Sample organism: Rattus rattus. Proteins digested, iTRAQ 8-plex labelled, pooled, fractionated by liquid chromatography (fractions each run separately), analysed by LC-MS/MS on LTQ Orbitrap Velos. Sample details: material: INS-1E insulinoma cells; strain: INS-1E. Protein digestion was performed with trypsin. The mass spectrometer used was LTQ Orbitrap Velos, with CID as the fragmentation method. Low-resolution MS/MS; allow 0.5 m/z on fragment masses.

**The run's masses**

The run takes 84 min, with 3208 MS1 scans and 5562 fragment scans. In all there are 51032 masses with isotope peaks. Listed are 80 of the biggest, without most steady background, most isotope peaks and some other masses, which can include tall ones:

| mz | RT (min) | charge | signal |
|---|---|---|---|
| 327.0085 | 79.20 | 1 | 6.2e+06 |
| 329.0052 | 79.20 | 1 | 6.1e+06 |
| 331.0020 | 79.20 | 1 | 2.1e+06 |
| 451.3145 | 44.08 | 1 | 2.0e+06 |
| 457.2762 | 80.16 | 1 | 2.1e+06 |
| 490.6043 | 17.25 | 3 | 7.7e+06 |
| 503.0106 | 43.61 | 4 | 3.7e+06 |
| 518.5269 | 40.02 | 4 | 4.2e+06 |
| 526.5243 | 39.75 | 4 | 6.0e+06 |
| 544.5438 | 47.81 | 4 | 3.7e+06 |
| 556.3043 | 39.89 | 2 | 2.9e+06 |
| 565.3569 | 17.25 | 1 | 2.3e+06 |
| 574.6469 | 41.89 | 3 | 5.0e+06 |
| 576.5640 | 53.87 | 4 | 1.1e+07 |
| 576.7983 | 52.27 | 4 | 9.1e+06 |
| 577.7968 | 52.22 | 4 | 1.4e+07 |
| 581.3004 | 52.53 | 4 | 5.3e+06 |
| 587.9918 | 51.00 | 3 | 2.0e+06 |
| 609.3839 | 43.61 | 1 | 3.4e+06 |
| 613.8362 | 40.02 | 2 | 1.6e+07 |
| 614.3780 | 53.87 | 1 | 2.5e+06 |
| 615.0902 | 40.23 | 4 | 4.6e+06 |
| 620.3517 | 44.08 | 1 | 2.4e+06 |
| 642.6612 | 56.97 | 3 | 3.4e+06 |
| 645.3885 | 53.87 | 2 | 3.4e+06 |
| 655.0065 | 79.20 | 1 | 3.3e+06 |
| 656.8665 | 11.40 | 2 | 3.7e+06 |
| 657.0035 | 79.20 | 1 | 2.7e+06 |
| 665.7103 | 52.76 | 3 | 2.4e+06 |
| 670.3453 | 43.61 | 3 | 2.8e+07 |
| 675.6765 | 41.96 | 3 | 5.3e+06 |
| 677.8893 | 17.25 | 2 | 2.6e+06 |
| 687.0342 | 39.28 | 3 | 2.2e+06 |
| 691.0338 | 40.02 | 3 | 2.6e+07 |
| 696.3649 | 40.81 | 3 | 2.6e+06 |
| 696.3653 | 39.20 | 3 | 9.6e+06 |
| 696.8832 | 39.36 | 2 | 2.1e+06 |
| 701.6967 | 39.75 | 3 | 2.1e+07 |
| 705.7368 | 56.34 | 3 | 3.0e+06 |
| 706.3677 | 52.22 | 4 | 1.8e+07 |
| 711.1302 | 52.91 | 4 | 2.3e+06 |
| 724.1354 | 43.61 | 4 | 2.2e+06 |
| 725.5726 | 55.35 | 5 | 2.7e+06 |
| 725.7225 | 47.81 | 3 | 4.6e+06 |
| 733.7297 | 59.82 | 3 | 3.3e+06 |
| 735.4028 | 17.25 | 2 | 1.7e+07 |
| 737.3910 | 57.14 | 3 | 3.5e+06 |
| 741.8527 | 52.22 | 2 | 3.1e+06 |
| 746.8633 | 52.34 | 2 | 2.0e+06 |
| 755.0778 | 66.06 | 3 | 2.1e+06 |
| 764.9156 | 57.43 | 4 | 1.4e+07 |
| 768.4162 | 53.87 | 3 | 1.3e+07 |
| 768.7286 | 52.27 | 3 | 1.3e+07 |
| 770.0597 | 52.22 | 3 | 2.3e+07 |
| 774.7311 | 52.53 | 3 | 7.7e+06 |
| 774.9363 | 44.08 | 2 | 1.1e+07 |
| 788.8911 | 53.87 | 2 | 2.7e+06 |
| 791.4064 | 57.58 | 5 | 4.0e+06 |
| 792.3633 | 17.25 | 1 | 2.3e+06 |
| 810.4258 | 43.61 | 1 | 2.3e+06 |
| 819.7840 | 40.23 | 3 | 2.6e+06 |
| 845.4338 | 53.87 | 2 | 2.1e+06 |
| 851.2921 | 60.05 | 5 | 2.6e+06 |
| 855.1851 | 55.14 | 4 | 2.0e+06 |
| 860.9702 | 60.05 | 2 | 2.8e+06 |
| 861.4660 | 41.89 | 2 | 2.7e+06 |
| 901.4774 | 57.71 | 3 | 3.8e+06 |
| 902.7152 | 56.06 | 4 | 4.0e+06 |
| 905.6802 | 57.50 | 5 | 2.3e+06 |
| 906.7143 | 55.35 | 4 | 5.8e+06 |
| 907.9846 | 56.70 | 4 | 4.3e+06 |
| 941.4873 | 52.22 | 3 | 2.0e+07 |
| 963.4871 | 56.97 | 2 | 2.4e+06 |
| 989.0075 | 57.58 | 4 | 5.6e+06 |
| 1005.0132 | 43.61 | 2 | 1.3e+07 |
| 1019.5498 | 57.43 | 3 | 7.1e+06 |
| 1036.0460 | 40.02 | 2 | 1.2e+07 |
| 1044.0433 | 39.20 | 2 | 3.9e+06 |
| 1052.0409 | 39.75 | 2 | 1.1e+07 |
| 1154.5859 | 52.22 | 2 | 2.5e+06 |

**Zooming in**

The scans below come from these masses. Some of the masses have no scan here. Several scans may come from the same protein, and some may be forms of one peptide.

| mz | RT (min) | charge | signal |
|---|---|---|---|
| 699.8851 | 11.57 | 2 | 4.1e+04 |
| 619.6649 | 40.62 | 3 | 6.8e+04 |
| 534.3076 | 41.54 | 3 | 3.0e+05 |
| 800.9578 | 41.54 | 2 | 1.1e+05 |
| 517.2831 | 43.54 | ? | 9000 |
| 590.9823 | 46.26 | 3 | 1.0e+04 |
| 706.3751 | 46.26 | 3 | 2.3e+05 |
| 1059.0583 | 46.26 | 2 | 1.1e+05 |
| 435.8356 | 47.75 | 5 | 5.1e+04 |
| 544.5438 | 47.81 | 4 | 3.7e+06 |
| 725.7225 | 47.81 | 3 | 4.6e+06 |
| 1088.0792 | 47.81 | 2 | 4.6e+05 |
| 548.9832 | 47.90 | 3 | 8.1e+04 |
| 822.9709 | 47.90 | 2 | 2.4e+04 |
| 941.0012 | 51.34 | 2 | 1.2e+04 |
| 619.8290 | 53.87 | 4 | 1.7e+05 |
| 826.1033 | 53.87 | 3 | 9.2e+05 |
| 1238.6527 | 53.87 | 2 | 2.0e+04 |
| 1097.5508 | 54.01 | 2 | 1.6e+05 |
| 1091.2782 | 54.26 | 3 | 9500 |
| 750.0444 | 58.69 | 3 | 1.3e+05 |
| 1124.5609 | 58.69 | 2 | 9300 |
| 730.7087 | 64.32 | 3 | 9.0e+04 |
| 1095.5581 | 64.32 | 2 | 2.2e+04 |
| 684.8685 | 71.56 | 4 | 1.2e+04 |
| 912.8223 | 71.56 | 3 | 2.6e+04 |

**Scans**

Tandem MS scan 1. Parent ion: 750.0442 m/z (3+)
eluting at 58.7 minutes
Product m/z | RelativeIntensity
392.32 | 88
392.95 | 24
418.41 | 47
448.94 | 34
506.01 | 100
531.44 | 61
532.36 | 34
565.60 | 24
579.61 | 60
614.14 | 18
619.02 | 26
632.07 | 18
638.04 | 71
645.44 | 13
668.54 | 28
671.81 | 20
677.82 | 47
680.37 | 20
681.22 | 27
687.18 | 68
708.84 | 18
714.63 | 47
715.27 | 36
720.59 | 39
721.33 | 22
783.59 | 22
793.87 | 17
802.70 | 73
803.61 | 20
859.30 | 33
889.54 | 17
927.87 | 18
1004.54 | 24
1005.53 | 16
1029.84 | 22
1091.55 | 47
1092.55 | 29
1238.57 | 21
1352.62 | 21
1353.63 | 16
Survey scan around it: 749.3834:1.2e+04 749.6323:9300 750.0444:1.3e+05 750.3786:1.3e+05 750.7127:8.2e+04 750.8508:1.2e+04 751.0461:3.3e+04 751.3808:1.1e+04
Possible sequences:
1) [iTRAQ8plex]-LLHDLNFSDDEIHGFTA 99%
Protein: Cytochrome b5 reductase 4 (Cyb5r4, Q68EJ0, Rattus norvegicus)
Labelled peaks:
ion	m/z
b4^2+	392.32
b1	418.41
b5^2+	448.94
b6^2+	506.01
b2	531.44
y5	532.36
b7^2+	579.61
b8-H2O^2+	614.14
b13^3+	619.02
b14^3+	638.04
y6	645.44
b3	668.54
b9^2+	680.37
b16^3+	720.59
b4	783.59
b11^2+	802.70
b12^2+ or y15^2+	859.30
y8	889.54
b13^2+	927.87
y9	1004.54
y9 13C	1005.53
b15^2+	1029.84
y10	1091.55
y10 13C	1092.55
y11	1238.57
y12	1352.62
y12 13C	1353.63

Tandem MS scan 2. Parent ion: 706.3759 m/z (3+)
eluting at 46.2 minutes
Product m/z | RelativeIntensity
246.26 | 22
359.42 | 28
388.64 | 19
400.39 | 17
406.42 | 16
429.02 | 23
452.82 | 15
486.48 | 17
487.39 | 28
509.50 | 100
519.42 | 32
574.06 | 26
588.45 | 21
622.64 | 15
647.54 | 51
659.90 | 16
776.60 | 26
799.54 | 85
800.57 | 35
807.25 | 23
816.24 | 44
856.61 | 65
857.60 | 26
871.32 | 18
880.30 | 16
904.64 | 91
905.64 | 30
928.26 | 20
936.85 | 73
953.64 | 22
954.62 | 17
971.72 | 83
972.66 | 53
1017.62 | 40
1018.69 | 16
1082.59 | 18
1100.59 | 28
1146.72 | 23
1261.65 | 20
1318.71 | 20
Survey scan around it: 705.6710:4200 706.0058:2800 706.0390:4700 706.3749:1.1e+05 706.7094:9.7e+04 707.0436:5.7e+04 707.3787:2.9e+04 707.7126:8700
Possible sequences:
1) [iTRAQ8plex]-TLQEQLEN[Deamidated]GPNTQLAR 99%
Protein: Ribosome-binding protein 1 (Rrbp1, F1M853, Rattus norvegicus)
Labelled peaks:
ion	m/z
y2	246.26
y3	359.42
y7^2+	400.39
b1	406.42
y8^2+	429.02
b5^2+	452.82
y9^2+	486.48
y4	487.39
b6^2+	509.50
b2	519.42
b7^2+	574.06
y5	588.45
b8-H2O^2+	622.64
b3	647.54
b9^2+	659.90
b4	776.60
y7	799.54
y7 13C	800.57
b12-H2O^2+	807.25
b12^2+	816.24
y15^2+ or y8	856.61
b13-H2O^2+	871.32
b13^2+	880.30
b5	904.64
b5 13C	905.64
b14^2+	936.85
y9	971.72
y9 13C	972.66
b6	1017.62
b6 13C	1018.69
y10-H2O	1082.59
y10	1100.59
b7	1146.72
b8	1261.65
b9	1318.71

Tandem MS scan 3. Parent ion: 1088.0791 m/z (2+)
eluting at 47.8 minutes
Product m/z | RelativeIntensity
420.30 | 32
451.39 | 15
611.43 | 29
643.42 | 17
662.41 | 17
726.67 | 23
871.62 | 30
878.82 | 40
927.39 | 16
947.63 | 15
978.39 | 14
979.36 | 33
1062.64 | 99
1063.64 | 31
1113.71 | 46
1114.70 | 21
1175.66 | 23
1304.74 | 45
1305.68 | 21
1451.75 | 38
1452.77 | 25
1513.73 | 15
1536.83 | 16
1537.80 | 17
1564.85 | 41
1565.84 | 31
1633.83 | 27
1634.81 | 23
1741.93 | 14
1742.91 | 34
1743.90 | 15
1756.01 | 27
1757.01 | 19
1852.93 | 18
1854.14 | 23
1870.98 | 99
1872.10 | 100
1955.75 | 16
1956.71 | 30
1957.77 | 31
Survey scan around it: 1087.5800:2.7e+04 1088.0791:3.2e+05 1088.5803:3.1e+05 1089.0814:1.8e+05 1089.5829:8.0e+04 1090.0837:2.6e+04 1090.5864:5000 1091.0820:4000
Possible sequences:
1) [iTRAQ8plex]-DIEREDIEFIC[Carbamidomethyl]K[iTRAQ8plex] 99%
Protein: T-complex protein 1 subunit delta (Cct4, Q7TPB1, Rattus norvegicus)
Labelled peaks:
ion	m/z
b1	420.30
y1	451.39
y2	611.43
b3	662.41
b9^2+	726.67
y4	871.62
y11^2+	878.82
b5	947.63
b6	1062.64
b6 13C	1063.64
y6	1113.71
y6 13C	1114.70
b7	1175.66
b8	1304.74
b8 13C	1305.68
b9	1451.75
b9 13C	1452.77
y9	1513.73
a10	1536.83
b10	1564.85
b10 13C	1565.84
y11	1756.01
y11 13C	1757.01

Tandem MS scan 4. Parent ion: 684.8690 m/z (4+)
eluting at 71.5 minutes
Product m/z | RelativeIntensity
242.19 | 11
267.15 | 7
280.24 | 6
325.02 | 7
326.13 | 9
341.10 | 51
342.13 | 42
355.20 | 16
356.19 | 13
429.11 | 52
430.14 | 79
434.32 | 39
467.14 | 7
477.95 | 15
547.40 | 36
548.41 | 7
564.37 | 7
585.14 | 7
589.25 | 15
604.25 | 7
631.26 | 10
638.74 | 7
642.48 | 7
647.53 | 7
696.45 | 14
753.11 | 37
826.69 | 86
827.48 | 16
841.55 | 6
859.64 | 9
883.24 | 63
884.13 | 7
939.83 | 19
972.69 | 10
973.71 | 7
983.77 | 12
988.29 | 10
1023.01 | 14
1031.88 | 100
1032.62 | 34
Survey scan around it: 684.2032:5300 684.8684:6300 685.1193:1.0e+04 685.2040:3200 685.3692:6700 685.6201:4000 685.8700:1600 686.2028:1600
Possible sequences:
1) [iTRAQ8plex]-ELQPSIIFIDEVDSLLC[Carbamidomethyl]ERR 99%
Protein: Spastin (Spast, B2RYN7, Rattus norvegicus)
Labelled peaks:
ion	m/z
b1	434.32
b2	547.40
b2 13C	548.41
y14^3+	589.25
y10^2+	638.74
a3	647.53
y11^2+	696.45
y12^2+	753.11
y13^2+	826.69
b5-H2O	841.55
b5	859.64
y14^2+	883.24
y15^2+	939.83
b6	972.69
b6 13C	973.71
y17-H2O^2+ or y17-NH3^2+	1023.01
y17^2+	1031.88

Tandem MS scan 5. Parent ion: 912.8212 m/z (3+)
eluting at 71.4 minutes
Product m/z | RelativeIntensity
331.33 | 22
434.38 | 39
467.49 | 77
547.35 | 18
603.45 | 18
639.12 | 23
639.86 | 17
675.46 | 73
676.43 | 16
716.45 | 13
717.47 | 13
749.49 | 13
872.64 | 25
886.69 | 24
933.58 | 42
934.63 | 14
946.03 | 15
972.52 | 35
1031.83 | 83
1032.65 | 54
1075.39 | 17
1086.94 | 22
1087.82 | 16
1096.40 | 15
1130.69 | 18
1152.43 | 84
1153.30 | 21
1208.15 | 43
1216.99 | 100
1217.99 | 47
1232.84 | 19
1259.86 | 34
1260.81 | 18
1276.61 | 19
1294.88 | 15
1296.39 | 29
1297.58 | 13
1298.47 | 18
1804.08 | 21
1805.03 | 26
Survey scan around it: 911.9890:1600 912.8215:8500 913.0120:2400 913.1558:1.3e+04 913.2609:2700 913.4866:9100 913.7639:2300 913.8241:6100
Same neutral mass as scan 4, in a different charge state and at about the same time. Shared peaks include scan 4's b1, b2, b6, y10^2+ and y17^2+.
Possible sequences:
1) [iTRAQ8plex]-ELQPSIIFIDEVDSLLC[Carbamidomethyl]ERR 90%
Protein: Spastin (Spast, B2RYN7, Rattus norvegicus)
Labelled peaks:
ion	m/z
y2	331.33
b1	434.38
y7^2+	467.49
b2	547.35
y10^2+	639.12
b3	675.46
b3 13C	676.43
y5-NH3	716.45
y7	933.58
y7 13C	934.63
b14^2+	946.03
b6	972.52
y17^2+	1031.83
y19^2+	1152.43
b8	1232.84
y10	1276.61
b13	1804.08
b13 13C	1805.03

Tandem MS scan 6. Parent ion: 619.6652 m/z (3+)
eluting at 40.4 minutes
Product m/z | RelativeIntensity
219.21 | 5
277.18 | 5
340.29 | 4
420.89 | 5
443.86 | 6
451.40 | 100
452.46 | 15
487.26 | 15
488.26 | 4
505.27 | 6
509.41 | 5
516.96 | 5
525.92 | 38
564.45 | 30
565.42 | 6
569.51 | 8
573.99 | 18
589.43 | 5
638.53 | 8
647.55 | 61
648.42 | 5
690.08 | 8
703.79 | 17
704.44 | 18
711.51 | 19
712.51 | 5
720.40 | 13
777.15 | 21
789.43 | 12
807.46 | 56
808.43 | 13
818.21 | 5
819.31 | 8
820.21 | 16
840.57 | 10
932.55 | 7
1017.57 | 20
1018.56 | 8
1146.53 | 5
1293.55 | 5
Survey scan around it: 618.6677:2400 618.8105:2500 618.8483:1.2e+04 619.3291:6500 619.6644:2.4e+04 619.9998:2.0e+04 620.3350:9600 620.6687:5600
Possible sequences:
1) [iTRAQ8plex]-GNDESPIEM[Oxidation]IK[iTRAQ8plex] 99%
Protein: WD repeat domain 11 (Wdr11, A0A8I6ACB1, Rattus norvegicus)
Labelled peaks:
ion	m/z
y4^2+	420.89
b6-H2O^2+	443.86
y1	451.40
y1 13C	452.46
b7^2+	509.41
y6-H2O^2+	516.96
y6^2+	525.92
y2	564.45
y2 13C	565.42
y7^2+	569.51
b8^2+	573.99
b9-H2O^2+	638.53
b9^2+	647.55
b10^2+	703.79
y3	711.51
y3 13C	712.51
b4	720.40
b5-H2O	789.43
b5	807.46
b5 13C	808.43
y4	840.57
b7	1017.57
b7 13C	1018.56
b8	1146.53
b9	1293.55

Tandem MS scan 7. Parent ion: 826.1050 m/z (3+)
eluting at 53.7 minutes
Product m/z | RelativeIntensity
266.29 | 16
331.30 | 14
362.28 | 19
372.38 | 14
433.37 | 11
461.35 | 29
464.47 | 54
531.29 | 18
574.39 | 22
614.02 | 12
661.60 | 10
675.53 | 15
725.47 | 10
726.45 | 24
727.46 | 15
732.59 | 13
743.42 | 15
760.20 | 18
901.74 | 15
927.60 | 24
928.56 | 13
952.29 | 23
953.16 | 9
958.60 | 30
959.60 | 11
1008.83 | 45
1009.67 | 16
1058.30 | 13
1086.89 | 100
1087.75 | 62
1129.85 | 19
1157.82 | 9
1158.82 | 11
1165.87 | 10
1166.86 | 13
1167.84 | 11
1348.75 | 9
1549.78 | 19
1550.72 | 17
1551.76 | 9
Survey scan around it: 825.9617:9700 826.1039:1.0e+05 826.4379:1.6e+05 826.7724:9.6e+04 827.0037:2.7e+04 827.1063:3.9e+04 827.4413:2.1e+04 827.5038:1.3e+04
Possible sequences:
1) [iTRAQ8plex]-GVLTGPEYEALDALPDAERR 99%
Protein: Nucleolar protein 3 (Nol3, Q62881, Rattus norvegicus)
Labelled peaks:
ion	m/z
y4^2+	266.29
y2	331.30
b1	362.28
y6^2+	372.38
a2	433.37
b2	461.35
y8^2+	464.47
y4	531.29
b3	574.39
y11^2+	614.02
b10^2+	661.60
b4	675.53
y6-H2O	725.47
y6-NH3	726.45
b5	732.59
y6	743.42
y13^2+	760.20
y16^2+	901.74
y8	927.60
y8 13C	928.56
y17^2+	952.29
b7	958.60
b7 13C	959.60
y18^2+	1008.83
y19^2+	1058.30
b12	1549.78
b12 13C	1550.72

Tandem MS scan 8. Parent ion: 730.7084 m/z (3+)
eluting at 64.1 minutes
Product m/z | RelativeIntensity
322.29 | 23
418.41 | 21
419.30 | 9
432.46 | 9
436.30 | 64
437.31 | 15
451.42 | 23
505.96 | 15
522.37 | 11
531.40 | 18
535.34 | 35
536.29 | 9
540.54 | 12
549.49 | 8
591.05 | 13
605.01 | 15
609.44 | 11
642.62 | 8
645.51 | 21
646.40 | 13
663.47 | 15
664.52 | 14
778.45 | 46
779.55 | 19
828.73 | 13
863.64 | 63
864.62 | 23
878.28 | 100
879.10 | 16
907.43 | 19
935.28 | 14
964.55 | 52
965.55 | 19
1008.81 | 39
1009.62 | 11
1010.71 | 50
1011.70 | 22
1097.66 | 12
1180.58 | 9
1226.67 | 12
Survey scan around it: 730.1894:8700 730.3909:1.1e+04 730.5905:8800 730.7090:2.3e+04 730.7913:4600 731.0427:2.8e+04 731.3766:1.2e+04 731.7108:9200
Possible sequences:
1) [iTRAQ8plex]-IINAFFSEGEDQVNFR 99%
Protein: Calcineurin B homologous protein 1 (Chp1, P61023, Rattus norvegicus)
Labelled peaks:
ion	m/z
y2	322.29
b1	418.41
b5^2+	432.46
y3	436.30
y3 13C	437.31
b6^2+	505.96
b2	531.40
y4	535.34
y4 13C	536.29
b7^2+	549.49
y10^2+	591.05
b8-H2O^2+	605.01
b9^2+	642.62
b3	645.51
y5	663.47
y6	778.45
y6 13C	779.55
b12^2+	828.73
b5	863.64
b5 13C	864.62
b13^2+	878.28
y7	907.43
b14^2+	935.28
y8	964.55
y8 13C	965.55
b15^2+	1008.81
b6	1010.71
b6 13C	1011.70
b7	1097.66
y10	1180.58
b8	1226.67

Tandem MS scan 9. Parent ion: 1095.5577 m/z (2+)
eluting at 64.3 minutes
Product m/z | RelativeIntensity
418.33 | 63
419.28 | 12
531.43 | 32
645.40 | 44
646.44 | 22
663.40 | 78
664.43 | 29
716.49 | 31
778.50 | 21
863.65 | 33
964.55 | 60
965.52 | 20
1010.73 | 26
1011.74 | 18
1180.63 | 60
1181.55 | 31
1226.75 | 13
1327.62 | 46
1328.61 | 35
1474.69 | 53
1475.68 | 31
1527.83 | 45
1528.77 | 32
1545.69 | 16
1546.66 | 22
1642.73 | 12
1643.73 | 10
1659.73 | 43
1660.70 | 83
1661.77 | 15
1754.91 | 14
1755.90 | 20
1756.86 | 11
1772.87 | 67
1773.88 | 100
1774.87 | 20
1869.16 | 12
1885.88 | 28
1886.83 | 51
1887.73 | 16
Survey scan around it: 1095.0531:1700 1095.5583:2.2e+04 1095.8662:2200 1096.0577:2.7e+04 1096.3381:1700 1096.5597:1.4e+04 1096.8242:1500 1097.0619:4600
Same neutral mass as scan 8, at another charge and at about the same time. The peaks in common include that scan's b2, b5, b6, b8, y5, y6, y8 and y10.
Possible sequences:
1) [iTRAQ8plex]-IINAFFSEGEDQVNFR 99%
Protein: Calcineurin B homologous protein 1 (Chp1, P61023, Rattus norvegicus)
Labelled peaks:
ion	m/z
b1	418.33
b2	531.43
b3 or y5-H2O	645.40
y5	663.40
y5 13C	664.43
b4	716.49
y6	778.50
b5	863.65
y8	964.55
y8 13C	965.52
b6	1010.73
b6 13C	1011.74
y10	1180.63
y10 13C	1181.55
b8	1226.75
y11	1327.62
y11 13C	1328.61
y12	1474.69
y12 13C	1475.68
b11	1527.83
b11 13C	1528.77
y13	1545.69
y14-NH3	1642.73
y14-NH3 13C	1643.73
y14	1659.73
b13	1754.91
y15-NH3	1755.90
y15-NH3 13C	1756.86
y15	1772.87
b14	1869.16

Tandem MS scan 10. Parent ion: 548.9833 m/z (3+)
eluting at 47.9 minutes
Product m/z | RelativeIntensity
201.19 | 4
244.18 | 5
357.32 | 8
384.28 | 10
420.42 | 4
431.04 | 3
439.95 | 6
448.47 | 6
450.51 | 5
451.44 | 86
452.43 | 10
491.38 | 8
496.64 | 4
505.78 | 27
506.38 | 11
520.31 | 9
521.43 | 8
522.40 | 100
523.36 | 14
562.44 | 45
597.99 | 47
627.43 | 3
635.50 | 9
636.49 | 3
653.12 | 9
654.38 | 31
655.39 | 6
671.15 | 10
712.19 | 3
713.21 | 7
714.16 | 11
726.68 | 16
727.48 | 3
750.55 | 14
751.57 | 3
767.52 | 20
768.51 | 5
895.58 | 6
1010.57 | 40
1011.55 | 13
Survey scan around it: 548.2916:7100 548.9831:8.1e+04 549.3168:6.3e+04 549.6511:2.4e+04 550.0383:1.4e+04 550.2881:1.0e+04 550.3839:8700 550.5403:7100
Possible sequences:
1) [iTRAQ8plex]-DAYLQDLAK[iTRAQ8plex] 99%
Protein: Surfeit 6 (Surf6, Q5BJZ4, Rattus norvegicus)
Labelled peaks:
ion	m/z
b4^2+	384.28
b1	420.42
b5^2+	448.47
y1	451.44
y1 13C	452.43
b2	491.38
b6^2+	505.78
y2	522.40
y2 13C	523.36
b7^2+	562.44
b8^2+	597.99
y3	635.50
b3	654.38
b3 13C	655.39
y4	750.55
y4 13C	751.57
b4	767.52
b4 13C	768.51
b5	895.58
b6	1010.57
b6 13C	1011.55

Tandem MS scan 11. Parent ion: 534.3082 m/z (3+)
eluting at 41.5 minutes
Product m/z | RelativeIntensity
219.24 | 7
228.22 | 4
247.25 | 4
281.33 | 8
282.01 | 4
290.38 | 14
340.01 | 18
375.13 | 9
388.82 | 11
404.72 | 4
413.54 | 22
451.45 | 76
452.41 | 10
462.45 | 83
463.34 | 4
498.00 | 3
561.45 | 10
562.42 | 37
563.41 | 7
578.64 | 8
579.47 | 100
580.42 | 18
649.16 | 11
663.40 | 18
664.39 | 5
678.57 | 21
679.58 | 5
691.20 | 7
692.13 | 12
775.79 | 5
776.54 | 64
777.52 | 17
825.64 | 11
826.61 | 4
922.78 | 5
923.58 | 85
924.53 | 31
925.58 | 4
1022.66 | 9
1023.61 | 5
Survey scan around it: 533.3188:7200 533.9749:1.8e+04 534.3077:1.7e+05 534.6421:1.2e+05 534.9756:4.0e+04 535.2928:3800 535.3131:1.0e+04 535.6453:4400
Possible sequences:
1) [iTRAQ8plex]-DQDIFVQK[iTRAQ8plex] 99%
Protein: Biliverdin reductase A (Blvra, P46844, Rattus norvegicus)
Labelled peaks:
ion	m/z
y2^2+	290.38
y3^2+	340.01
b4^2+	388.82
y4^2+	413.54
y1	451.45
y1 13C	452.41
b5^2+	462.45
y2-H2O	561.45
y2-NH3	562.42
y2-NH3 13C	563.41
y2	579.47
y2 13C	580.42
b3	663.40
b3 13C	664.39
y3	678.57
y3 13C	679.58
b4	776.54
b4 13C	777.52
y4	825.64
y4 13C	826.61
b5	923.58
b5 13C	924.53
b6	1022.66
b6 13C	1023.61

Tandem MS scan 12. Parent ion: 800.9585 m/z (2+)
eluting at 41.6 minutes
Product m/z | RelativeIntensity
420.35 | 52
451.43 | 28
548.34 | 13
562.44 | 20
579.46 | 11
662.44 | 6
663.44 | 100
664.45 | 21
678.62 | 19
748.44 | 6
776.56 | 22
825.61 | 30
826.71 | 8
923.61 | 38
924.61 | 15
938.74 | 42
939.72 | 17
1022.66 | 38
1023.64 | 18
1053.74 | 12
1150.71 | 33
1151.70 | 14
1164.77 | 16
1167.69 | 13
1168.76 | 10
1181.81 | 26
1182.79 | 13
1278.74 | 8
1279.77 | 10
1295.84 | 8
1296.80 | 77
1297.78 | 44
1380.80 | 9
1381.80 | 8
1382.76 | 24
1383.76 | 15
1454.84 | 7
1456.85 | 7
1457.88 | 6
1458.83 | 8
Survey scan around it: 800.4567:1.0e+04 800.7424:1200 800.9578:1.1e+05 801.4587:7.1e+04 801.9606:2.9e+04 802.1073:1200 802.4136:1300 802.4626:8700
Same neutral mass as scan 11, in a different charge state and at about the same time. Shared peaks include scan 11's b3, b4, b5, b6, y1, y2, y3 and y4.
Possible sequences:
1) [iTRAQ8plex]-DQDIFVQK[iTRAQ8plex] 99%
Protein: Biliverdin reductase A (Blvra, P46844, Rattus norvegicus)
Labelled peaks:
ion	m/z
b1	420.35
y1	451.43
b2	548.34
y2-NH3	562.44
y2	579.46
b3	663.44
b3 13C	664.45
y3	678.62
a4	748.44
b4	776.56
y4	825.61
y4 13C	826.71
b5	923.61
b5 13C	924.61
y5	938.74
y5 13C	939.72
b6	1022.66
b6 13C	1023.64
y6	1053.74
b7	1150.71
b7 13C	1151.70
y7-NH3	1164.77
y7	1181.81
y7 13C	1182.79

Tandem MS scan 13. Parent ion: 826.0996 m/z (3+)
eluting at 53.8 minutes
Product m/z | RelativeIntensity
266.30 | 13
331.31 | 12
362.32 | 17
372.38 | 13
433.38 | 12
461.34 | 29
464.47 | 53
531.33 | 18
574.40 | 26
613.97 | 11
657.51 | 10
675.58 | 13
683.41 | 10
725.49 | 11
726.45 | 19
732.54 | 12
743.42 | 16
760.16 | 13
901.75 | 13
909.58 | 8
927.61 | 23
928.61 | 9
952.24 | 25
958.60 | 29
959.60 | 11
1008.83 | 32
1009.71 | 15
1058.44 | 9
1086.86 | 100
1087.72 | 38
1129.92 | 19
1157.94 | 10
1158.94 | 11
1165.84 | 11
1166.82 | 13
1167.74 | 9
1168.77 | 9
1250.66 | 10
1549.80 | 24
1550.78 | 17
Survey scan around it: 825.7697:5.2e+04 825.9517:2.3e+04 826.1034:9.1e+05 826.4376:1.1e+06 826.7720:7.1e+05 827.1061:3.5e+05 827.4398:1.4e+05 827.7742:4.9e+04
The same precursor as scan 7 and at about the same time. Recurring here: that scan's y8, y8^2+, y11^2+, y13^2+, y16^2+, y17^2+, y18^2+ and y19^2+.
Possible sequences:
1) [iTRAQ8plex]-GVLTGPEYEALDALPDAERR 99%
Protein: Nucleolar protein 3 (Nol3, Q62881, Rattus norvegicus)
Labelled peaks:
ion	m/z
y4^2+	266.30
y2	331.31
b1	362.32
y6^2+	372.38
a2	433.38
b2	461.34
y8^2+	464.47
y4	531.33
b3	574.40
y11^2+	613.97
b4-H2O	657.51
b4	675.58
y6-H2O	725.49
y6-NH3	726.45
b5	732.54
y6	743.42
y13^2+	760.16
y16^2+	901.75
y8-H2O	909.58
y8	927.61
y8 13C	928.61
y17^2+	952.24
b7	958.60
b7 13C	959.60
y18^2+	1008.83
y19^2+	1058.44
b9	1250.66
b12	1549.80
b12 13C	1550.78

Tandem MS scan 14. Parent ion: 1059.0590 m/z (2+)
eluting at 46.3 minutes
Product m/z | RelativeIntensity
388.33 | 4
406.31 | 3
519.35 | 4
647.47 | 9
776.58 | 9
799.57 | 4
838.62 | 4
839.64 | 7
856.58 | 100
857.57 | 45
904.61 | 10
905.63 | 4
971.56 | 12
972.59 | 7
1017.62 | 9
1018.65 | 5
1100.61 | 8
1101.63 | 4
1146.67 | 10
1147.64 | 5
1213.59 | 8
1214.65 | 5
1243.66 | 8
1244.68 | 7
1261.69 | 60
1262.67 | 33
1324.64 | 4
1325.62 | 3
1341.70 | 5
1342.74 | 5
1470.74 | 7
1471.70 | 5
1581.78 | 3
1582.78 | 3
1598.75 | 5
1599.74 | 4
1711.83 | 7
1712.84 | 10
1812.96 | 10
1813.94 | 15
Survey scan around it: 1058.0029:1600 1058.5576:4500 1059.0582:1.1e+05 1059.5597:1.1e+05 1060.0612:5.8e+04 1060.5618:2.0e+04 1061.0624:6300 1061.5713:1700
Same neutral mass as scan 2, in a different charge state and at about the same time. Recurring here: scan 2's b4, b5, b6, b7, b8, y7, y9 and y10.
Possible sequences:
1) [iTRAQ8plex]-TLQEQLEN[Deamidated]GPNTQLAR 99%
Protein: Ribosome-binding protein 1 (Rrbp1, F1M853, Rattus norvegicus)
Labelled peaks:
ion	m/z
b1	406.31
b2	519.35
b3	647.47
b4	776.58
y7	799.57
y8-H2O	838.62
y8	856.58
y8 13C	857.57
b5	904.61
b5 13C	905.63
y9	971.56
y9 13C	972.59
b6	1017.62
b6 13C	1018.65
y10	1100.61
y10 13C	1101.63
b7	1146.67
b7 13C	1147.64
y11	1213.59
y11 13C	1214.65
b8-H2O	1243.66
b8	1261.69
b8 13C	1262.67
y12-NH3	1324.64
y12-NH3 13C	1325.62
y12	1341.70
y12 13C	1342.74
y13	1470.74
y13 13C	1471.70
y14-NH3	1581.78
y14-NH3 13C	1582.78
y14	1598.75
y14 13C	1599.74
y15	1711.83

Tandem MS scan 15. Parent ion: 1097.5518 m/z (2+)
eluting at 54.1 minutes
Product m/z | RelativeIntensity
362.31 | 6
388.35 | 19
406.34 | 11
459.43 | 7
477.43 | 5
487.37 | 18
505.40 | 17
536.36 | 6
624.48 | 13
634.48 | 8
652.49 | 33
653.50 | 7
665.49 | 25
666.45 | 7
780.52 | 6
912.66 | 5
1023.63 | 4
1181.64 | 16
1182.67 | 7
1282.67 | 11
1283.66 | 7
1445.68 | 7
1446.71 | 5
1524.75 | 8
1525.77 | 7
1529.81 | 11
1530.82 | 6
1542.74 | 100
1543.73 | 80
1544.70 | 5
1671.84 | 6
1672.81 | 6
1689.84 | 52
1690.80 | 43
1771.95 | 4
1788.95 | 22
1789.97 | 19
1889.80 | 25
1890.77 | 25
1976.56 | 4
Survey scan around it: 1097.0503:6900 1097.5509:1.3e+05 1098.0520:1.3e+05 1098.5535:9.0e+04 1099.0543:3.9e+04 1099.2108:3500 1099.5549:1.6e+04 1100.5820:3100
Possible sequences:
1) [iTRAQ8plex]-TVFPYTGTNEDELTFR 99%
Protein: CD2-associated protein (Cd2ap, F1LRS8, Rattus norvegicus)
Labelled peaks:
ion	m/z
b1	406.34
a2	477.43
b2-H2O	487.37
b2	505.40
y4	536.36
a3	624.48
b3-H2O	634.48
b3	652.49
b3 13C	653.50
y5	665.49
y5 13C	666.45
y6	780.52
b5	912.66
y8	1023.63
y10	1181.64
y10 13C	1182.67
y11	1282.67
y11 13C	1283.66
y12	1445.68
y12 13C	1446.71
y13-H2O	1524.75
b11	1529.81
b11 13C	1530.82
y13	1542.74
y13 13C	1543.73
y14-H2O	1671.84
y14	1689.84
y14 13C	1690.80
b13	1771.95
y15	1788.95
y15 13C	1789.97

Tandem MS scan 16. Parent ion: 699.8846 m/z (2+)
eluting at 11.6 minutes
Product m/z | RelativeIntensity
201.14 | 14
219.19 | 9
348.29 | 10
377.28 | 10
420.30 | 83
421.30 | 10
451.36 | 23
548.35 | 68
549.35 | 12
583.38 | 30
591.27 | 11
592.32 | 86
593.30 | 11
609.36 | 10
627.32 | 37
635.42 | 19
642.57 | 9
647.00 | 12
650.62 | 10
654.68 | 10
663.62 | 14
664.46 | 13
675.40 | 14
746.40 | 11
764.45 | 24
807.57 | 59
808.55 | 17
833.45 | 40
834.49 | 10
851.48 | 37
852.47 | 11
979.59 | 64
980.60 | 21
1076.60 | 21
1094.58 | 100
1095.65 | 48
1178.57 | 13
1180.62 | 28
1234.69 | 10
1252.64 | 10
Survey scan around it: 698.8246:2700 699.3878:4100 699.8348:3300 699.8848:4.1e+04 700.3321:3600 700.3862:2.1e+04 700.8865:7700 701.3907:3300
Possible sequences:
1) [iTRAQ8plex]-N[Deamidated]GDTASPK[iTRAQ8plex] 99%
Protein: Protein disulfide-isomerase (P4hb, P04785, Rattus norvegicus)
Labelled peaks:
ion	m/z
b1	420.30
b1 13C	421.30
y1	451.36
y2	548.35
y2 13C	549.35
b3	592.32
b3 13C	593.30
y3	635.42
b4-H2O	675.40
b5-H2O	746.40
b5	764.45
y5	807.57
y5 13C	808.55
b6-H2O	833.45
b6-H2O 13C	834.49
b6	851.48
b6 13C	852.47
y7	979.59
y7 13C	980.60

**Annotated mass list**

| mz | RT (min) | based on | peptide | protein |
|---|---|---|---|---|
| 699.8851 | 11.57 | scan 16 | [iTRAQ8plex]-N[Deamidated]GDTASPK[iTRAQ8plex] | P4hb |
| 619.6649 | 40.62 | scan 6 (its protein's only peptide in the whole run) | [iTRAQ8plex]-GNDESPIEM[Oxidation]IK[iTRAQ8plex] | Wdr11 (rests on one peptide) |
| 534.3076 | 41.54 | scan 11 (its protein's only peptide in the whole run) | [iTRAQ8plex]-DQDIFVQK[iTRAQ8plex] | Blvra (rests on one peptide) |
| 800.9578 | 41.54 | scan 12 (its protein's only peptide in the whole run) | [iTRAQ8plex]-DQDIFVQK[iTRAQ8plex] | Blvra (rests on one peptide) |
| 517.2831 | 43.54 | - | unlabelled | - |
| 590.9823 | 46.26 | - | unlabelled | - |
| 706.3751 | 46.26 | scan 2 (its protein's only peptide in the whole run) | [iTRAQ8plex]-TLQEQLEN[Deamidated]GPNTQLAR | Rrbp1 (rests on one peptide) |
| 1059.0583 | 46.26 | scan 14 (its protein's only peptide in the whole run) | [iTRAQ8plex]-TLQEQLEN[Deamidated]GPNTQLAR | Rrbp1 (rests on one peptide) |
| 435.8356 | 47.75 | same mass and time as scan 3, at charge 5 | [iTRAQ8plex]-DIEREDIEFIC[Carbamidomethyl]K[iTRAQ8plex] | Cct4 |
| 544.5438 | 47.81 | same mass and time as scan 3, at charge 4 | [iTRAQ8plex]-DIEREDIEFIC[Carbamidomethyl]K[iTRAQ8plex] | Cct4 |
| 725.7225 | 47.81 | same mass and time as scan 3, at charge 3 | [iTRAQ8plex]-DIEREDIEFIC[Carbamidomethyl]K[iTRAQ8plex] | Cct4 |
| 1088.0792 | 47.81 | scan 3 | [iTRAQ8plex]-DIEREDIEFIC[Carbamidomethyl]K[iTRAQ8plex] | Cct4 |
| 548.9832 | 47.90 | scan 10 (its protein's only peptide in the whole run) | [iTRAQ8plex]-DAYLQDLAK[iTRAQ8plex] | Surf6 (rests on one peptide) |
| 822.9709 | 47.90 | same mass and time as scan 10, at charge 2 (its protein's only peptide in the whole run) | [iTRAQ8plex]-DAYLQDLAK[iTRAQ8plex] | Surf6 (rests on one peptide) |
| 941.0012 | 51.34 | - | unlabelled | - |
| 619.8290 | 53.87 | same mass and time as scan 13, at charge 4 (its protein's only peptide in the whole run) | [iTRAQ8plex]-GVLTGPEYEALDALPDAERR | Nol3 (rests on one peptide) |
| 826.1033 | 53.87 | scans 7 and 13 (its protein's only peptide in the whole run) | [iTRAQ8plex]-GVLTGPEYEALDALPDAERR | Nol3 (rests on one peptide) |
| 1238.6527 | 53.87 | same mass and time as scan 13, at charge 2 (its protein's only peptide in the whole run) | [iTRAQ8plex]-GVLTGPEYEALDALPDAERR | Nol3 (rests on one peptide) |
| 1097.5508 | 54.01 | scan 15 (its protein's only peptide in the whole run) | [iTRAQ8plex]-TVFPYTGTNEDELTFR | Cd2ap (rests on one peptide) |
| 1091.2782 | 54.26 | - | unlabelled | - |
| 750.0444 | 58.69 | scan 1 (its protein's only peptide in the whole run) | [iTRAQ8plex]-LLHDLNFSDDEIHGFTA | Cyb5r4 (rests on one peptide) |
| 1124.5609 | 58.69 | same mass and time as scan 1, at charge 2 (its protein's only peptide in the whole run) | [iTRAQ8plex]-LLHDLNFSDDEIHGFTA | Cyb5r4 (rests on one peptide) |
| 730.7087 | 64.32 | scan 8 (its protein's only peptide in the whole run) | [iTRAQ8plex]-IINAFFSEGEDQVNFR | Chp1 (rests on one peptide) |
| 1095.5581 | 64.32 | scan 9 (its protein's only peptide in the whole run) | [iTRAQ8plex]-IINAFFSEGEDQVNFR | Chp1 (rests on one peptide) |
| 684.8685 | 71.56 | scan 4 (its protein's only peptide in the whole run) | [iTRAQ8plex]-ELQPSIIFIDEVDSLLC[Carbamidomethyl]ERR | Spast (rests on one peptide) |
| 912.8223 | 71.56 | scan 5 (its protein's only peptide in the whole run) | [iTRAQ8plex]-ELQPSIIFIDEVDSLLC[Carbamidomethyl]ERR | Spast (rests on one peptide) |